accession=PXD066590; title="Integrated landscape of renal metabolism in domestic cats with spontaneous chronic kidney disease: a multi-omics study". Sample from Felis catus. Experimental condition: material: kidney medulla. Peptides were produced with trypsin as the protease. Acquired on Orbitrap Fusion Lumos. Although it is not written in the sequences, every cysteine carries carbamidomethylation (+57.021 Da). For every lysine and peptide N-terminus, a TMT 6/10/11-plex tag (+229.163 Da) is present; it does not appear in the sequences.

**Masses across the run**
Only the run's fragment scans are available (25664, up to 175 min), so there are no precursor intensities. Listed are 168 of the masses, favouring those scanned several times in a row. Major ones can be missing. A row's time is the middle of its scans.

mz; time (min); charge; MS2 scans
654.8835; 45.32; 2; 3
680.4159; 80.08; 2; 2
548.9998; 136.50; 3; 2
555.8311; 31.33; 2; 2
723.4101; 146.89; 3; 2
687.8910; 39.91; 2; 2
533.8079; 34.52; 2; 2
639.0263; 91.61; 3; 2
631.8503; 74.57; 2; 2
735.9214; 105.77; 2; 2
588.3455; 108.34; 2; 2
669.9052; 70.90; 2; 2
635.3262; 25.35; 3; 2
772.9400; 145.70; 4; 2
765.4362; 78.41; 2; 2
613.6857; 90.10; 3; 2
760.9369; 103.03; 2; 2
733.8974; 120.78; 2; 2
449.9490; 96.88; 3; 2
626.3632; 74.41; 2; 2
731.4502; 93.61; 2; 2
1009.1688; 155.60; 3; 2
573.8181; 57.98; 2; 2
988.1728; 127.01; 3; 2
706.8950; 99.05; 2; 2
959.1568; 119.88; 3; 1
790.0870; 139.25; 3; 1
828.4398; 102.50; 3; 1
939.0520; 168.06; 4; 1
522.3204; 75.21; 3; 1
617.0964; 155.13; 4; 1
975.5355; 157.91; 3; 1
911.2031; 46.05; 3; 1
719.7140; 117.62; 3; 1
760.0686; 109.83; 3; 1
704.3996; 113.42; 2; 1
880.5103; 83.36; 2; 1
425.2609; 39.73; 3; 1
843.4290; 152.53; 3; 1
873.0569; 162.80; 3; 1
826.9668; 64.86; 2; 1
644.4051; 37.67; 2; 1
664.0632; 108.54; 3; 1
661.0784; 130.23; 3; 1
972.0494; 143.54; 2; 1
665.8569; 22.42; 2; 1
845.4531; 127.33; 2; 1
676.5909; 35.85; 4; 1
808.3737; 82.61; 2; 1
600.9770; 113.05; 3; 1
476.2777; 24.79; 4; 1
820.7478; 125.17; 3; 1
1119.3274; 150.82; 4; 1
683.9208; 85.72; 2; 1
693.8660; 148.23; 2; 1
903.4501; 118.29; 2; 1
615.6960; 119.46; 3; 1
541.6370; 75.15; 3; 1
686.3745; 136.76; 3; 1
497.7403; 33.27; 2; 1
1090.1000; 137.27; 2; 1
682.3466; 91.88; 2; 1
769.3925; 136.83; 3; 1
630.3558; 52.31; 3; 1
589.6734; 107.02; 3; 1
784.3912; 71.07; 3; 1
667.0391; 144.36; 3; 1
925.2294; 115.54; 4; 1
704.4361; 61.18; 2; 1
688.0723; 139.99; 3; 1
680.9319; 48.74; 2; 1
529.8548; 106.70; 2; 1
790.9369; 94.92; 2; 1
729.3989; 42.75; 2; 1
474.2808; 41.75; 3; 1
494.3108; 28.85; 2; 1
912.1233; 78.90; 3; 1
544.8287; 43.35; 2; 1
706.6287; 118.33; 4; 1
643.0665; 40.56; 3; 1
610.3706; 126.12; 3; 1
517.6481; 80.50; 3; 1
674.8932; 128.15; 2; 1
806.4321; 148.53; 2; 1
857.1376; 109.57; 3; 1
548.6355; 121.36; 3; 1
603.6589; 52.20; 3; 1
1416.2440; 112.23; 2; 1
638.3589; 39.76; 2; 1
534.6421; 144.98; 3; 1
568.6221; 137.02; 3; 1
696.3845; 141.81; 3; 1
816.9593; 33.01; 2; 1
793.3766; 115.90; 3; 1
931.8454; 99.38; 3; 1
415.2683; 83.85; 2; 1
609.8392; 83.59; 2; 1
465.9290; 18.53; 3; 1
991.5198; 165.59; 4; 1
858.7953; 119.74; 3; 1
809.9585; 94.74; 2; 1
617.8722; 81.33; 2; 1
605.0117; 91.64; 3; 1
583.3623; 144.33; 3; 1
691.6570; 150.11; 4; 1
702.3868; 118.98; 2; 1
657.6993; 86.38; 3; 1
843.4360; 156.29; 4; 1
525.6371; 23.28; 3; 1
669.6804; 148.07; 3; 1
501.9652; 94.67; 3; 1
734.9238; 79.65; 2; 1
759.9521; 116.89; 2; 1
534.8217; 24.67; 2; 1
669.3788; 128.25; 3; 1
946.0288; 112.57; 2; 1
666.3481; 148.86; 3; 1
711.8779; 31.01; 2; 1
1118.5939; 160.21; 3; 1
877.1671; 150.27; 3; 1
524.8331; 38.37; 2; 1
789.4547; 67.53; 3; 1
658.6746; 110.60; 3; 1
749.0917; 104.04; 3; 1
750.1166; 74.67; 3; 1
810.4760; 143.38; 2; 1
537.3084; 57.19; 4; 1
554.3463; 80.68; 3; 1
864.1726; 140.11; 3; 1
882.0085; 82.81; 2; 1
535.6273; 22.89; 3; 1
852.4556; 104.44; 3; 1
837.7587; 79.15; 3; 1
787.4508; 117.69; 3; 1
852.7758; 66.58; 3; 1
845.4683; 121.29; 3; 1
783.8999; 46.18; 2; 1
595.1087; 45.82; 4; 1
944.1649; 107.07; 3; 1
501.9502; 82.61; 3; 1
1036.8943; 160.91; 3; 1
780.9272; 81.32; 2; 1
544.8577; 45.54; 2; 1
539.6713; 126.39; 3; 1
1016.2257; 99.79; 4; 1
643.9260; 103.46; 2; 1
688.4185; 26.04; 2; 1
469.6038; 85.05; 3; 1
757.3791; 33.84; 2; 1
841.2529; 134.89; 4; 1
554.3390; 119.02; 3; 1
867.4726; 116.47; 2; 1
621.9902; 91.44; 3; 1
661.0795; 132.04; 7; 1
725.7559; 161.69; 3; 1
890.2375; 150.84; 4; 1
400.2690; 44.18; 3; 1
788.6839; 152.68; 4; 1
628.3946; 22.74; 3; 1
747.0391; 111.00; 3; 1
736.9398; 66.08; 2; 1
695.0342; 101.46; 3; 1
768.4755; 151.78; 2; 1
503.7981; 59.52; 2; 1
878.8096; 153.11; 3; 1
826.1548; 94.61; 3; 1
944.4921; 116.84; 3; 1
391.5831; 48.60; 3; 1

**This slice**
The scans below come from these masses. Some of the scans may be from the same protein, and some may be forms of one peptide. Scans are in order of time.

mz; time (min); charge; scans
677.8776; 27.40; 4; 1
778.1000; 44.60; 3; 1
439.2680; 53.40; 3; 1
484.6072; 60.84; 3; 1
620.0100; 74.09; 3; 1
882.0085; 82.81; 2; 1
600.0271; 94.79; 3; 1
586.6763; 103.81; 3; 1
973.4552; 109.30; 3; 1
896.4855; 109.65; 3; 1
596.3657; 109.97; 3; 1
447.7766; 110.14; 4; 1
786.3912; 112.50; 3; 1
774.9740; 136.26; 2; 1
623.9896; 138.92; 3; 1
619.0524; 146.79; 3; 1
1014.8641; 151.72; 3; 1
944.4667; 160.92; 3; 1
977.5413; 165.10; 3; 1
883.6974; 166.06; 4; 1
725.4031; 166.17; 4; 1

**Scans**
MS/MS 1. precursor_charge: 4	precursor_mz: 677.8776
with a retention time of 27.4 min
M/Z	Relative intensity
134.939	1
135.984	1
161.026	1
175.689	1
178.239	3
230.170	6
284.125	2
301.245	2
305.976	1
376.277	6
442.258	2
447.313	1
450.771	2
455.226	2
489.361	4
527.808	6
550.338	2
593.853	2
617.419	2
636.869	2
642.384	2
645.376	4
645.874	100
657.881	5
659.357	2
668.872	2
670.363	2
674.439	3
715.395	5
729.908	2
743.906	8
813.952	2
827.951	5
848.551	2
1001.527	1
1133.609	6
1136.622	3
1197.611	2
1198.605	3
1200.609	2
Explained peaks: {"230.17": "cleaved tag", "284.13": "internal-GPE", "376.28": "y1", "442.26": "y6-NH3++", "450.77": "y6++", "489.36": "y2", "527.81": "y8++", "550.34": "b5++", "593.85": "b6++", "617.42": "y3", "657.88": "b7++", "674.44": "y4", "715.40": "b8++", "743.91": "b9++", "827.95": "b11++"}
Best candidate: KQQQQSQN(deam)GPAPGPEGQLK
Probability: 0.99

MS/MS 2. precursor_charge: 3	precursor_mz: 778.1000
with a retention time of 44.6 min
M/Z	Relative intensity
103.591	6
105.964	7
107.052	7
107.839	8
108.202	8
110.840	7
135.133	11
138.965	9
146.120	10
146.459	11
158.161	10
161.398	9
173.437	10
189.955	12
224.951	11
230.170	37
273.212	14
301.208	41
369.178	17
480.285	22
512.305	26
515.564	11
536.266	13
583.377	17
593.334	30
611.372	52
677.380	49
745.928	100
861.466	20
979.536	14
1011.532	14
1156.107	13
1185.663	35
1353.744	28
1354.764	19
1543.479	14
Explained peaks: {"230.17": "cleaved tag", "273.21": "a1", "301.21": "b1", "369.18": "internal-PAAE", "480.29": "y6++", "512.31": "b3", "583.38": "a4", "593.33": "y8++", "611.37": "b4", "677.38": "y10++", "861.47": "y14++", "979.54": "b8", "1185.66": "y8", "1353.74": "y10"}
Best candidate: APNVPAAEPAPECPKGIR
Probability: 0.90

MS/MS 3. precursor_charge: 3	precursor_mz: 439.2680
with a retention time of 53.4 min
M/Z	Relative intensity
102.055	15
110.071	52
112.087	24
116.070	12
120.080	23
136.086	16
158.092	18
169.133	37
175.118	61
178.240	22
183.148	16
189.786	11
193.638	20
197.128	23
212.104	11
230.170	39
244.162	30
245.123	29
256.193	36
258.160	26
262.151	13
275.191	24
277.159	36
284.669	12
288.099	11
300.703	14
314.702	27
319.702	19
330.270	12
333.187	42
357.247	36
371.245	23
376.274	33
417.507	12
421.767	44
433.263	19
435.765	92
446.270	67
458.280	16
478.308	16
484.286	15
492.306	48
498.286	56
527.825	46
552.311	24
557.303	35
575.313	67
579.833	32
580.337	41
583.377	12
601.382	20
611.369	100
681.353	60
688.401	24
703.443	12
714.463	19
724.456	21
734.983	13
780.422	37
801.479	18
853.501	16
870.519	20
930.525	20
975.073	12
Explained peaks: {"102.06": "imm E", "112.09": "imm R-NH3", "158.09": "y1-NH3", "175.12": "y1", "193.64": "b1++", "230.17": "cleaved tag", "245.12": "y2-NH3", "258.16": "b2++", "262.15": "y2", "314.70": "b3++", "333.19": "y3", "371.25": "b4++", "433.26": "prec-H2O+++", "435.77": "b5++", "446.27": "y4", "492.31": "b6++", "498.29": "b2-NH3", "527.83": "b7++", "557.30": "y5-H2O", "575.31": "y5", "611.37": "b3-NH3", "688.40": "y6", "724.46": "b4-NH3", "801.48": "y7", "853.50": "b5-NH3", "870.52": "b5", "930.53": "y8"}
Best candidate: RELLELASR
Probability: 0.99

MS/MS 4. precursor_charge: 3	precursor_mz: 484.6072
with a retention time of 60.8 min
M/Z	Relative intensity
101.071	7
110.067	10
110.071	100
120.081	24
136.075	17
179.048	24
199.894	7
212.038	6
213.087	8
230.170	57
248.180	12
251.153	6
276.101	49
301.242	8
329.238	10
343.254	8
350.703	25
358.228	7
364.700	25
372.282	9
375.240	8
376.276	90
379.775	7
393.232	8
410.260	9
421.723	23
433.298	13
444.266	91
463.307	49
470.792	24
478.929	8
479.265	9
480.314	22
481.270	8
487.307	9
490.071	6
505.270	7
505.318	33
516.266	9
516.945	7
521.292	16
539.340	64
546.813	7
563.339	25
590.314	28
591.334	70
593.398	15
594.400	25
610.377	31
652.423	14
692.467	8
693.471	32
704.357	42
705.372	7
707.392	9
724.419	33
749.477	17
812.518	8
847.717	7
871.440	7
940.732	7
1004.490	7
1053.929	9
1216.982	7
Explained peaks: {"110.07": "imm H", "120.08": "imm F", "230.17": "cleaved tag", "301.24": "a1", "329.24": "b1", "364.70": "b4++", "376.28": "y1", "421.72": "b5++", "444.27": "b2", "463.31": "y2", "478.93": "prec-NH3+++", "479.27": "prec-NH3+++ 13C", "563.34": "a3", "591.33": "b3", "610.38": "y3", "707.39": "y4-NH3", "724.42": "y4"}
Best candidate: VDFHNFSK
Probability: 0.99

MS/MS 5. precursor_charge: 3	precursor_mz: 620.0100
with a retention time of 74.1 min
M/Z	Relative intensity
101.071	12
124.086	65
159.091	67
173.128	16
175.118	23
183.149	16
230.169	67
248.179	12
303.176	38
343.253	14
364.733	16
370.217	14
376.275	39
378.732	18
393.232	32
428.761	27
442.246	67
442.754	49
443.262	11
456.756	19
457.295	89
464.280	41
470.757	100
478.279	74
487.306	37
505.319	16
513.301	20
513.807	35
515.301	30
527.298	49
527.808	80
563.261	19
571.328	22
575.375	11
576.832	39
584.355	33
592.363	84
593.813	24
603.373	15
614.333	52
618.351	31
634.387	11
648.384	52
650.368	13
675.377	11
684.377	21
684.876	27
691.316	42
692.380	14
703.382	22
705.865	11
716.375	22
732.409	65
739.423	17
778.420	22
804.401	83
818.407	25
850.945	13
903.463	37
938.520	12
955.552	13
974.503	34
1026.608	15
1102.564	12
Explained peaks: {"101.07": "imm Q", "175.12": "y1", "230.17": "cleaved tag", "303.18": "y2", "370.22": "b4-NH3++", "378.73": "b4++", "442.75": "b5++", "478.28": "b6++", "527.81": "b7++", "563.26": "y4", "584.36": "b8++", "614.33": "prec-NH3+++", "648.38": "b9++", "691.32": "y5", "739.42": "b4-NH3", "778.42": "b11++", "804.40": "y6", "903.46": "y7", "938.52": "b6-NH3", "955.55": "b6", "974.50": "y8", "1102.56": "y9"}
Best candidate: RELQQAVLQMEQR
Probability: 0.99

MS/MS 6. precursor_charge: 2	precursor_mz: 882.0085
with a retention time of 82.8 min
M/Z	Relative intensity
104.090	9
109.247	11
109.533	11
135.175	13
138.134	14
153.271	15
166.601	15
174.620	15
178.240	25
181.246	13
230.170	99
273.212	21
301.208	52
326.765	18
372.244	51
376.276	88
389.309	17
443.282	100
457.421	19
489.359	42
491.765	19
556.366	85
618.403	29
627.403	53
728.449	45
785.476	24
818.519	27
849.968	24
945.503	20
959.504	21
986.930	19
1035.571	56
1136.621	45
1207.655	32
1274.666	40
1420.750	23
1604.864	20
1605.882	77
Explained peaks: {"230.17": "cleaved tag", "273.21": "a1", "301.21": "b1", "372.24": "b2", "376.28": "y1", "443.28": "b3", "489.36": "y2", "556.37": "b4", "618.40": "y3", "627.40": "b5", "728.45": "b6", "785.48": "b7", "818.52": "y5", "945.50": "b8", "1035.57": "y7", "1136.62": "y8", "1207.66": "y9", "1274.67": "b11"}
Best candidate: AAALATGCTVEIK
Probability: 0.99

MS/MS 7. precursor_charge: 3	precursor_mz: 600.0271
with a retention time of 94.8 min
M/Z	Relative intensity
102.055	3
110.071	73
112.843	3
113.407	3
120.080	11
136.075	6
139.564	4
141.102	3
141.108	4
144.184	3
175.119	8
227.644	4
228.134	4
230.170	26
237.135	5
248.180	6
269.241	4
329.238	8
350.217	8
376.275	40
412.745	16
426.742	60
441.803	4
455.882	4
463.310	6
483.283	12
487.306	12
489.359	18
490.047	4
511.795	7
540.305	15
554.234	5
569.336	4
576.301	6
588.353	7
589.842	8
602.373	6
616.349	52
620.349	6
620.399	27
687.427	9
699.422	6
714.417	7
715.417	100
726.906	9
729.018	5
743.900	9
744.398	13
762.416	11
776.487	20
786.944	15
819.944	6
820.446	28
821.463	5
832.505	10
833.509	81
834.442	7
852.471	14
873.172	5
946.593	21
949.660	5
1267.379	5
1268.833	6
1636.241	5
Explained peaks: {"102.06": "imm E", "110.07": "imm H", "228.13": "internal-IGG", "230.17": "cleaved tag", "237.14": "internal-VH", "329.24": "b1", "350.22": "internal-VHI", "376.28": "y1", "426.74": "b6++", "483.28": "b7++", "487.31": "b3", "489.36": "y2", "511.80": "b8++", "540.31": "b9++", "588.35": "a4", "589.84": "b10++", "616.35": "b4", "620.40": "y3", "687.43": "a5", "715.42": "b5", "726.91": "y12-NH3++", "776.49": "y5", "833.51": "y6", "852.47": "b6", "946.59": "y7"}
Best candidate: VTGEVHIGGVMLK
Probability: 0.99

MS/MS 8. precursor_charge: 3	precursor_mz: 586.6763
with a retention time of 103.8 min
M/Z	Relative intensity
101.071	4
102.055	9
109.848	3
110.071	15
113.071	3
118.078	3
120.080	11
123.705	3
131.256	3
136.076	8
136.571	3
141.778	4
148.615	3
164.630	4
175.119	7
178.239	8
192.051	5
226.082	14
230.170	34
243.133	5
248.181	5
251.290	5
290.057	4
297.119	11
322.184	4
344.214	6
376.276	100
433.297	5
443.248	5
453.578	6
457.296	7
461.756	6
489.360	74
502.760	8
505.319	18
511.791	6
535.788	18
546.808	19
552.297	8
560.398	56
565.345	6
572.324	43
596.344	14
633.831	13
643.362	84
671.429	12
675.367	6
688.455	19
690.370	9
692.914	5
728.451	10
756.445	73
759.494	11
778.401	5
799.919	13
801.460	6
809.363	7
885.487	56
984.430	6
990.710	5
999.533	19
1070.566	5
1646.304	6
Explained peaks: {"101.07": "imm Q", "102.06": "imm E", "230.17": "cleaved tag", "243.13": "internal-LE", "344.21": "b1", "376.28": "y1", "457.30": "b2", "489.36": "y2", "560.40": "y3", "572.32": "b3", "643.36": "b4", "671.43": "y4-NH3", "688.46": "y4", "728.45": "a5", "756.45": "b5", "759.49": "y5", "885.49": "b6", "999.53": "b7", "1070.57": "b8"}
Best candidate: NLDALENAQAIK
Probability: 0.99

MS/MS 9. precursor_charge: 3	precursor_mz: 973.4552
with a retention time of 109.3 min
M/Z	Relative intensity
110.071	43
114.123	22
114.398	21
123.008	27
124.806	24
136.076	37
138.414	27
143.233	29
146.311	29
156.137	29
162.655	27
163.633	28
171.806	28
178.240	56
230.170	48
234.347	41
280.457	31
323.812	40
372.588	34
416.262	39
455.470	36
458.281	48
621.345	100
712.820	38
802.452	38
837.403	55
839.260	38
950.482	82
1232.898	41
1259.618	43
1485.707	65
Explained peaks: no ion series assigned
Best candidate: unidentified

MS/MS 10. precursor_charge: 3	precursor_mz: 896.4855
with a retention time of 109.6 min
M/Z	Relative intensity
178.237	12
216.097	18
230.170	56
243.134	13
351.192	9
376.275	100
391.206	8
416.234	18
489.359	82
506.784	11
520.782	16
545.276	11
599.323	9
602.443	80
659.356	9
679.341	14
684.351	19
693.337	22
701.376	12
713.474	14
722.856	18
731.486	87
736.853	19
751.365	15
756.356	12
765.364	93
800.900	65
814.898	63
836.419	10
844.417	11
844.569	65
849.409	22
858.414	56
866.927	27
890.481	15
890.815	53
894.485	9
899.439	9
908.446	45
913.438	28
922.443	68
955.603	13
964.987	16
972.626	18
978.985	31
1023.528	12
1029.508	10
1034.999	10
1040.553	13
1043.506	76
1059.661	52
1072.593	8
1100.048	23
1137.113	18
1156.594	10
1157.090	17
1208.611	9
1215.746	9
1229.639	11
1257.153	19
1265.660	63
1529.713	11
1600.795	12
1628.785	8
Explained peaks: {"216.10": "internal-SQ", "230.17": "cleaved tag", "243.13": "internal-LE", "351.19": "b4++", "376.28": "y1", "391.21": "b5-NH3++", "416.23": "b2", "489.36": "y2", "520.78": "b7++", "545.28": "b3", "602.44": "y3", "684.35": "b4-NH3", "693.34": "b11++", "701.38": "b4", "713.47": "y4-H2O", "731.49": "y4", "736.85": "b12++", "756.36": "b13-H2O++", "765.36": "b13++", "814.90": "b14++", "844.57": "y5", "849.41": "b15-H2O++", "858.41": "b15++", "890.48": "prec-H2O+++", "890.82": "prec-NH3+++", "894.49": "b6-NH3", "913.44": "b16-H2O++", "922.44": "b16++", "955.60": "y6-NH3", "972.63": "y6", "978.99": "b17++", "1023.53": "b7-NH3", "1035.00": "b18-NH3++", "1040.55": "b7", "1043.51": "b18++", "1059.66": "y7", "1100.05": "b19++", "1156.59": "b20++", "1157.09": "b20++ 13C", "1208.61": "b10-NH3", "1215.75": "y9", "1529.71": "b13", "1600.80": "a14", "1628.79": "b14"}
Best candidate: GEERPLEGGACSGVSQLELLK
Probability: 0.99

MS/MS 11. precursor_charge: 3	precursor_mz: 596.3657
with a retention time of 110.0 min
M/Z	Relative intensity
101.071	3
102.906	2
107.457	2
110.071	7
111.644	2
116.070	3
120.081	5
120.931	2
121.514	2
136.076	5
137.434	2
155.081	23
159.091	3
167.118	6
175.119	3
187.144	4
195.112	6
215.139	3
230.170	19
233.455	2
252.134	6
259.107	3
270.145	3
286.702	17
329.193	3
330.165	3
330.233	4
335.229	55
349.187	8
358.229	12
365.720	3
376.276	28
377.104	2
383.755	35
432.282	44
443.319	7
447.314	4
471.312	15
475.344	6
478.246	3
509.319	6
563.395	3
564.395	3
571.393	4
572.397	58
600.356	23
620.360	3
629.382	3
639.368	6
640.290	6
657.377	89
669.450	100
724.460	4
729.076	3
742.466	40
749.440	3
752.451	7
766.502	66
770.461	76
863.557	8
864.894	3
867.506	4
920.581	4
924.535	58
Explained peaks: {"155.08": "internal-PG", "167.12": "internal-PP-CO", "195.11": "internal-PP", "230.17": "cleaved tag", "252.13": "internal-PGP", "286.70": "y3++", "330.23": "a2", "335.23": "y4++", "349.19": "internal-PGPP", "358.23": "b2", "376.28": "y1", "383.76": "y5++", "432.28": "y6++", "443.32": "a3", "471.31": "b3", "475.34": "y2", "509.32": "y8++", "572.40": "y3", "600.36": "b4", "629.38": "a5", "639.37": "b5-H2O", "657.38": "b5", "669.45": "y4", "742.47": "a6", "752.45": "b6-H2O", "766.50": "y5", "770.46": "b6", "863.56": "y6", "867.51": "b7", "920.58": "y7", "924.54": "b8"}
Best candidate: GALEGLPGPPPPVK
Probability: 0.99

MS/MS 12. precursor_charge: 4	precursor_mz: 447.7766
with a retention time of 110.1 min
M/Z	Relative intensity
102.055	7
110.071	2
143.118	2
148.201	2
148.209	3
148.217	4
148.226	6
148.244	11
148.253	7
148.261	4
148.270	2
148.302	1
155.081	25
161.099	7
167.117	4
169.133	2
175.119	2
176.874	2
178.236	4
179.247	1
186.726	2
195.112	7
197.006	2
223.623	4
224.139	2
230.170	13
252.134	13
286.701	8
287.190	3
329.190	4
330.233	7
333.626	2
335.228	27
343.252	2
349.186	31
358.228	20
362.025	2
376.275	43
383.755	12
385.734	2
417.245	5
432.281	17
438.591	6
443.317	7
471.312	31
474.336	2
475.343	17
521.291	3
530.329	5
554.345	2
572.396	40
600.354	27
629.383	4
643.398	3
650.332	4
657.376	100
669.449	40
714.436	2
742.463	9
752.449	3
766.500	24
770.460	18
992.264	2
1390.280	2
Explained peaks: {"102.06": "imm E", "155.08": "internal-PG", "167.12": "internal-PP-CO", "195.11": "internal-PP", "230.17": "cleaved tag", "252.13": "internal-PGP", "286.70": "y3++", "287.19": "b1", "330.23": "a2", "335.23": "y4++", "349.19": "internal-PGPP", "358.23": "b2", "376.28": "y1", "383.76": "y5++", "432.28": "y6++", "443.32": "a3", "471.31": "b3", "475.34": "y2", "572.40": "y3", "600.35": "b4", "629.38": "a5", "657.38": "b5", "669.45": "y4", "742.46": "a6", "752.45": "b6-H2O", "766.50": "y5", "770.46": "b6"}
Best candidate: GALEGLPGPPPPVK via the M+1 peak
Probability: 0.99

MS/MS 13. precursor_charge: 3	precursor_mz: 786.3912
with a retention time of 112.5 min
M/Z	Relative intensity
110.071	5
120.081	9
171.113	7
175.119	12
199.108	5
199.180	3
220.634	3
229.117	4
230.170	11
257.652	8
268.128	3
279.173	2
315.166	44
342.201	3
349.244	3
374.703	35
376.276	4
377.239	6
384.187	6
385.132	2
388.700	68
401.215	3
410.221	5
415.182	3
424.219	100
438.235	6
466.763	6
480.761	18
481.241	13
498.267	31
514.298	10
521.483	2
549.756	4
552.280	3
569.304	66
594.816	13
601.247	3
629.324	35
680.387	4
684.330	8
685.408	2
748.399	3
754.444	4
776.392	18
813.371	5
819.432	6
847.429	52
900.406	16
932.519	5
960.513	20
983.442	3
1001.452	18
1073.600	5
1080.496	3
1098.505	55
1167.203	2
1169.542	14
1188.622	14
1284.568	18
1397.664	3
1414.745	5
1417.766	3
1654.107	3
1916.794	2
Explained peaks: {"110.07": "imm H", "120.08": "imm F", "171.11": "internal-PT-CO", "175.12": "y1", "199.11": "internal-PT", "229.12": "internal-ID", "230.17": "cleaved tag", "257.65": "b2++", "315.17": "b3++", "342.20": "internal-LID", "349.24": "a1", "377.24": "b1", "384.19": "y3-NH3", "388.70": "b4++", "401.22": "y3", "415.18": "internal-PTSE", "424.22": "b5++", "480.76": "b6++", "481.24": "y4-NH3", "498.27": "y4", "514.30": "b2", "549.76": "y10++", "552.28": "y5-NH3", "569.30": "y5", "594.82": "b8++", "601.25": "internal-PTSEDA", "629.32": "b3", "684.33": "y6", "748.40": "a4", "776.39": "b4", "813.37": "y7", "819.43": "a5", "847.43": "b5", "900.41": "y8", "932.52": "a6", "960.51": "b6", "983.44": "y9-H2O", "1001.45": "y9", "1073.60": "b7", "1080.50": "y10-H2O", "1098.51": "y10", "1169.54": "y11", "1188.62": "b8", "1284.57": "y12", "1397.66": "y13"}
Best candidate: FHDFALIDAPTSEDAPPER
Probability: 0.99

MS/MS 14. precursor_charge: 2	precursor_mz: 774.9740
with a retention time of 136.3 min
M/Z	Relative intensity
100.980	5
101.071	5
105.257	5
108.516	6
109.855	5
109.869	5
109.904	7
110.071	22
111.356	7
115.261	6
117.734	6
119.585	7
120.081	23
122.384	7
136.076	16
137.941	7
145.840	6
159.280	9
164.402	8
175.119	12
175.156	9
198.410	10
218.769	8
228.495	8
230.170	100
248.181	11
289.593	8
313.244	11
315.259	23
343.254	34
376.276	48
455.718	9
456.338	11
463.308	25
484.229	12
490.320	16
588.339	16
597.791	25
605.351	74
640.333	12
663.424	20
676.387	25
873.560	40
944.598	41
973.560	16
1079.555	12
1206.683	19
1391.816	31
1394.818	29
Explained peaks: {"120.08": "imm F", "230.17": "cleaved tag", "315.26": "a1", "343.25": "b1", "376.28": "y1", "463.31": "y2", "490.32": "b2", "605.35": "b3", "663.42": "y4", "676.39": "b4", "873.56": "y6", "944.60": "y7", "973.56": "b7", "1206.68": "y9"}
Best candidate: LFDAPLSISK
Probability: 0.99

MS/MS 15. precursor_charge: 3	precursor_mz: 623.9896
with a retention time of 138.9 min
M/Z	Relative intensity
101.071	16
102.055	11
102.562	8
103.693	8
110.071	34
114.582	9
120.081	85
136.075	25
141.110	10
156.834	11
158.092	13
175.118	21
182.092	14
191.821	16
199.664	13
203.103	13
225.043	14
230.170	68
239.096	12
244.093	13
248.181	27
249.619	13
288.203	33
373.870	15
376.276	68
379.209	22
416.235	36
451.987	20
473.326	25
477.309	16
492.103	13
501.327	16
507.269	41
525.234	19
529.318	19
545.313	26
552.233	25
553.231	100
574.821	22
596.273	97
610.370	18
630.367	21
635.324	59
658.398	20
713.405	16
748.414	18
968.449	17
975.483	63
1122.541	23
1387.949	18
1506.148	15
Explained peaks: {"101.07": "imm Q", "102.06": "imm E", "120.08": "imm F", "158.09": "y1-NH3", "175.12": "y1", "230.17": "cleaved tag", "379.21": "y3", "416.24": "b2", "501.33": "a3", "507.27": "y4", "529.32": "b3", "630.37": "b4", "635.32": "y5", "713.41": "b5-H2O", "748.41": "y6", "975.48": "b7", "1122.54": "b8"}
Best candidate: GEITTEDFLQQFGR
Probability: 0.99

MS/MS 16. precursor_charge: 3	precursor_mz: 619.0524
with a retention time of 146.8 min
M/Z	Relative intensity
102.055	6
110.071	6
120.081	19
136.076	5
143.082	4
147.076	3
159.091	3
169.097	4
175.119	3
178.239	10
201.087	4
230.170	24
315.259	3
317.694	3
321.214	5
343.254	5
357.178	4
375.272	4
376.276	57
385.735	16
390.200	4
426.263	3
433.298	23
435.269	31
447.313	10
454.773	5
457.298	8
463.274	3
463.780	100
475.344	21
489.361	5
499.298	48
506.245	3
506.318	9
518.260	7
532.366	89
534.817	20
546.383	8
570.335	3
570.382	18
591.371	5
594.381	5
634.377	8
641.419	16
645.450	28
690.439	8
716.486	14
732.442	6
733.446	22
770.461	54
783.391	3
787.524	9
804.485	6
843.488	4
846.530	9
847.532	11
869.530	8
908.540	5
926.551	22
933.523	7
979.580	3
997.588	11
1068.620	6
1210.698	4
Explained peaks: {"102.06": "imm E", "143.08": "internal-AA", "201.09": "internal-AE", "230.17": "cleaved tag", "357.18": "internal-AEVG", "376.28": "y1", "457.30": "b2", "475.34": "y2", "532.37": "y3", "570.38": "b3", "634.38": "y12-H2O++", "641.42": "b4", "645.45": "y4", "716.49": "y5", "770.46": "b5", "787.52": "y6", "869.53": "b6", "908.54": "b7-H2O", "926.55": "b7", "979.58": "b8-H2O", "997.59": "b8", "1068.62": "b9", "1210.70": "b11"}
Best candidate: NLIAEVGAAAALGVK
Probability: 0.98

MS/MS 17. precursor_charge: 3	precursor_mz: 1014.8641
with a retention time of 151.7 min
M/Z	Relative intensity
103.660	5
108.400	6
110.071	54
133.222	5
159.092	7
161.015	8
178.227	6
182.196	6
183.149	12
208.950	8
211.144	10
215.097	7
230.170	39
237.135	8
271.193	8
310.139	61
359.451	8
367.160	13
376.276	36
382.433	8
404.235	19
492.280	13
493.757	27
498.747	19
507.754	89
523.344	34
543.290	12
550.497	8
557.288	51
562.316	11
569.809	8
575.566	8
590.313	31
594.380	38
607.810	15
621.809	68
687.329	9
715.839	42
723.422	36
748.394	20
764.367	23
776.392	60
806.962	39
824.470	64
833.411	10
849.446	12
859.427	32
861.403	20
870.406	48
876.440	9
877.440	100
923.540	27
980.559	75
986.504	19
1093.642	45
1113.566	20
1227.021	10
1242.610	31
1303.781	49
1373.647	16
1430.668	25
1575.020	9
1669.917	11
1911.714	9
Explained peaks: {"110.07": "imm H", "159.09": "imm W", "183.15": "internal-PI-CO", "211.14": "internal-PI", "230.17": "cleaved tag", "237.14": "internal-HV", "310.14": "internal-PPD", "367.16": "internal-GPPD", "376.28": "y1", "404.24": "b2", "498.75": "b6-H2O++", "507.75": "b6++", "523.34": "y2", "557.29": "b7++", "562.32": "a3", "590.31": "b3", "594.38": "y3", "621.81": "b8++", "687.33": "b9++", "715.84": "b10++", "723.42": "y4", "748.39": "a4", "764.37": "b11++", "776.39": "b4", "806.96": "y13++", "824.47": "y5", "849.45": "a5", "859.43": "b5-H2O", "861.40": "b13-H2O++", "870.41": "b13++", "877.44": "b5", "923.54": "y6", "980.56": "y7", "1093.64": "y8", "1113.57": "b7", "1242.61": "b8", "1303.78": "y10", "1373.65": "b9", "1430.67": "b10"}
Best candidate: SSWWTHVEMGPPDPILGVTEAFK
Probability: 0.99

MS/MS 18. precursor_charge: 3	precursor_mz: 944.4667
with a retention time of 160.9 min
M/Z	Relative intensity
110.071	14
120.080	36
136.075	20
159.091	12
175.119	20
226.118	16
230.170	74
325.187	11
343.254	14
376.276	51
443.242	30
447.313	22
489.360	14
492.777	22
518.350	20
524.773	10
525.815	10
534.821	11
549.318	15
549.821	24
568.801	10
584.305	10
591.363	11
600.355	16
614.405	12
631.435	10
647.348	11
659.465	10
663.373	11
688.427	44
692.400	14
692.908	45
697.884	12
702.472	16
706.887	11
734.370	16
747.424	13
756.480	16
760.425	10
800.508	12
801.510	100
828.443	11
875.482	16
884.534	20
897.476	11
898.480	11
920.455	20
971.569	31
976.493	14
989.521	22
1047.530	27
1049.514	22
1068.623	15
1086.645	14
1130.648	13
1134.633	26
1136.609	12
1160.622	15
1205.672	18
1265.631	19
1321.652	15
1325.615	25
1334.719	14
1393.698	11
Explained peaks: {"120.08": "imm F", "175.12": "y1", "230.17": "cleaved tag", "343.25": "b1", "600.36": "b3", "647.35": "y6", "747.42": "b4", "760.43": "y7", "875.48": "b5", "920.46": "y8", "989.52": "b6", "1049.51": "y9", "1136.61": "b7", "1265.63": "b8", "1325.62": "y11", "1393.70": "b9"}
Best candidate: LQEFQNFEQIFEECISQSAVR
Probability: 0.99

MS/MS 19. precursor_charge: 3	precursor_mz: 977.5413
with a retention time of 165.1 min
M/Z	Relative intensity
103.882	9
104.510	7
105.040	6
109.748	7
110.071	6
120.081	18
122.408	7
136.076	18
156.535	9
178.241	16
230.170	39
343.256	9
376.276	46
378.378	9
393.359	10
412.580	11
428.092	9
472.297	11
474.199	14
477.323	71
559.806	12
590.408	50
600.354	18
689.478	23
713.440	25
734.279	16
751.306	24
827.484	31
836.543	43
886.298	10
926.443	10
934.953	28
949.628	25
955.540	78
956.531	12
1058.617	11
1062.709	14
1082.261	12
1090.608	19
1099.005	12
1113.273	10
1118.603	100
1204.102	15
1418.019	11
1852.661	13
Explained peaks: {"120.08": "imm F", "136.08": "imm Y", "230.17": "cleaved tag", "343.26": "b1", "376.28": "y1", "472.30": "b2", "474.20": "internal-PDFN", "477.32": "y2", "590.41": "y3", "600.35": "b3", "689.48": "y4", "713.44": "b4", "751.31": "internal-PDFNNY", "827.48": "b5", "836.54": "y5", "949.63": "y6", "955.54": "b6", "1062.71": "y7", "1090.61": "a7", "1118.60": "b7"}
Best candidate: LEQLNQYPDFNNYLIFVLTK
Probability: 0.99

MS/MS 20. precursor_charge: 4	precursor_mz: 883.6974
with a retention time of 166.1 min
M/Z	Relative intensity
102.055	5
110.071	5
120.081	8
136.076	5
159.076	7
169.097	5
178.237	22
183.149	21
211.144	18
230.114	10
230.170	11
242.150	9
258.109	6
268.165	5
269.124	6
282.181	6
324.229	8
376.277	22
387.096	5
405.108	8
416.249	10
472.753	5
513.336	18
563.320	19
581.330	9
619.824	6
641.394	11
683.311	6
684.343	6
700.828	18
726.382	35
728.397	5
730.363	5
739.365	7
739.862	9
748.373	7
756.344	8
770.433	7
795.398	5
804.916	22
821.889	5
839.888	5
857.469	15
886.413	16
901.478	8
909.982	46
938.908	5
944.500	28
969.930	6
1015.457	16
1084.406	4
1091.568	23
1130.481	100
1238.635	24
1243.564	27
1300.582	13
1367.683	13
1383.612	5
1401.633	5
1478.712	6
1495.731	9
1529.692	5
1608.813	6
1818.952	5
Explained peaks: {"102.06": "imm E", "110.07": "imm H", "120.08": "imm F", "136.08": "imm Y", "159.08": "internal-GT", "169.10": "internal-AP", "183.15": "internal-PI-CO", "211.14": "internal-PI", "230.11": "internal-TQ", "230.17": "cleaved tag", "242.15": "internal-QL", "258.11": "internal-QE", "282.18": "internal-LAP", "324.23": "internal-PII", "376.28": "y1", "387.10": "internal-CED-H2O", "405.11": "internal-CED", "416.25": "b1", "472.75": "y6++", "513.34": "y2", "563.32": "b2", "581.33": "internal-PIIQE", "619.82": "y8++", "641.39": "y3", "684.34": "y9++", "726.38": "b3", "728.40": "internal-PIIQEF", "739.37": "y10-H2O++", "739.86": "y10-NH3++", "748.37": "y10++", "770.43": "y4", "804.92": "y11++", "857.47": "y5", "886.41": "b4", "901.48": "y13-NH3++", "909.98": "y13++", "944.50": "y6", "1015.46": "b5", "1091.57": "y7", "1130.48": "b6", "1238.64": "y8", "1243.56": "b7", "1300.58": "b8", "1367.68": "y9", "1383.61": "b9-H2O", "1401.63": "b9", "1478.71": "y10-NH3", "1495.73": "y10", "1529.69": "b10", "1608.81": "y11", "1818.95": "y13"}
Best candidate: WFYCEDLGTQLAPIIQEFFSSEQHK
Probability: 0.99

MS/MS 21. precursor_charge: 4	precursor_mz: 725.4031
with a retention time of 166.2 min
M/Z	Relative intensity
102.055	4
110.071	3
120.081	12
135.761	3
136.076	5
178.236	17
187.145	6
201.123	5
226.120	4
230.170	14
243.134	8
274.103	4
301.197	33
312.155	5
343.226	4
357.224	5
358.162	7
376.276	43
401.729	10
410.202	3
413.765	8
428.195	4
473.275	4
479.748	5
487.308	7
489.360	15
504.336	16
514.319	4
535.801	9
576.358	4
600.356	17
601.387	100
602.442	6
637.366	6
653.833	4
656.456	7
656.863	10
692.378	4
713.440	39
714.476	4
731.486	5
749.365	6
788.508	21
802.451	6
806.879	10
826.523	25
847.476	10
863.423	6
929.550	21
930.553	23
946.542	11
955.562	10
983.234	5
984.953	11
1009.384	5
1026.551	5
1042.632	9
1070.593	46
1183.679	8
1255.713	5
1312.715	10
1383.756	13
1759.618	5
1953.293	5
Explained peaks: {"102.06": "imm E", "201.12": "internal-VT", "226.12": "internal-PQ", "230.17": "cleaved tag", "243.13": "internal-EI", "301.20": "y3++", "358.16": "internal-IED", "376.28": "y1", "473.28": "y6++", "487.31": "y2-NH3", "504.34": "y2", "600.36": "b3", "601.39": "y3", "713.44": "b4", "714.48": "y4", "826.52": "b5", "955.56": "b6", "1070.59": "b7", "1183.68": "b8", "1312.72": "b9", "1383.76": "b10"}
Best candidate: IQEIIEDLEAQVTIECAIPQK
Probability: 0.99
Apparently also in the isolation window: ILSISADIETIGEILK (3+), giving y2 489.36, y3 602.44, b4 656.46, y4 731.49, y5 788.51, b7 929.55, b8 1042.63

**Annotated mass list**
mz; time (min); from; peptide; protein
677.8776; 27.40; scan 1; KQQQQSQN(deam)GPAPGPEGQLK; NUCB1
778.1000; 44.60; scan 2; APNVPAAEPAPECPKGIR; AK2
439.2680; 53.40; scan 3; RELLELASR; HDLBP
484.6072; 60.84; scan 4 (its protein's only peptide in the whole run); VDFHNFSK; KCNJ1 (rests on one peptide)
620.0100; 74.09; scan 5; RELQQAVLQMEQR; NUCB1
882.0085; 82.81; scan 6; AAALATGCTVEIK; PM20D2
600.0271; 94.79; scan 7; VTGEVHIGGVMLK; FERMT2
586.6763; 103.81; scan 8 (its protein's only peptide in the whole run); NLDALENAQAIK; NLRX1 (rests on one peptide)
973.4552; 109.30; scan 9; unlabelled; -
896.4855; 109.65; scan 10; GEERPLEGGACSGVSQLELLK; PM20D2
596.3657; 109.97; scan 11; GALEGLPGPPPPVK; PM20D2
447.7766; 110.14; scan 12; GALEGLPGPPPPVK via the M+1 peak; PM20D2
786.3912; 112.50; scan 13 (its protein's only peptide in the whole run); FHDFALIDAPTSEDAPPER; BSND (rests on one peptide)
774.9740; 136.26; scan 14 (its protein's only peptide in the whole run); LFDAPLSISK; WASHC1 (rests on one peptide)
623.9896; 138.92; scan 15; GEITTEDFLQQFGR; ACAD10
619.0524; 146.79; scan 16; NLIAEVGAAAALGVK; PM20D2
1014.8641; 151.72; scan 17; SSWWTHVEMGPPDPILGVTEAFK; GOT2
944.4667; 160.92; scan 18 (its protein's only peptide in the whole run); LQEFQNFEQIFEECISQSAVR; MFN1 (rests on one peptide)
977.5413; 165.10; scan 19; LEQLNQYPDFNNYLIFVLTK; TNPO1
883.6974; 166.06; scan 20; WFYCEDLGTQLAPIIQEFFSSEQHK; HAAO
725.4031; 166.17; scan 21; IQEIIEDLEAQVTIECAIPQK; HDLBP

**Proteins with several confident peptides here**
- Scans 1 and 5: 2 peptides of Nucleobindin-1 (NUCB1, A0ABI8A8E5). These scans cover residues 391-422 of its 464 residues.
- Scans 3 and 21: 2 peptides of Vigilin (HDLBP, A0ABI7XHM9). These scans cover residues 495-503 and 863-883 of its 1268 residues.
- Scans 6, 10, 11, 12 and 16: 4 peptides of Xaa-Arg dipeptidase (PM20D2, A0ABI7XM68). These scans cover residues 4-24, 124-152 and 293-305 of its 433 residues.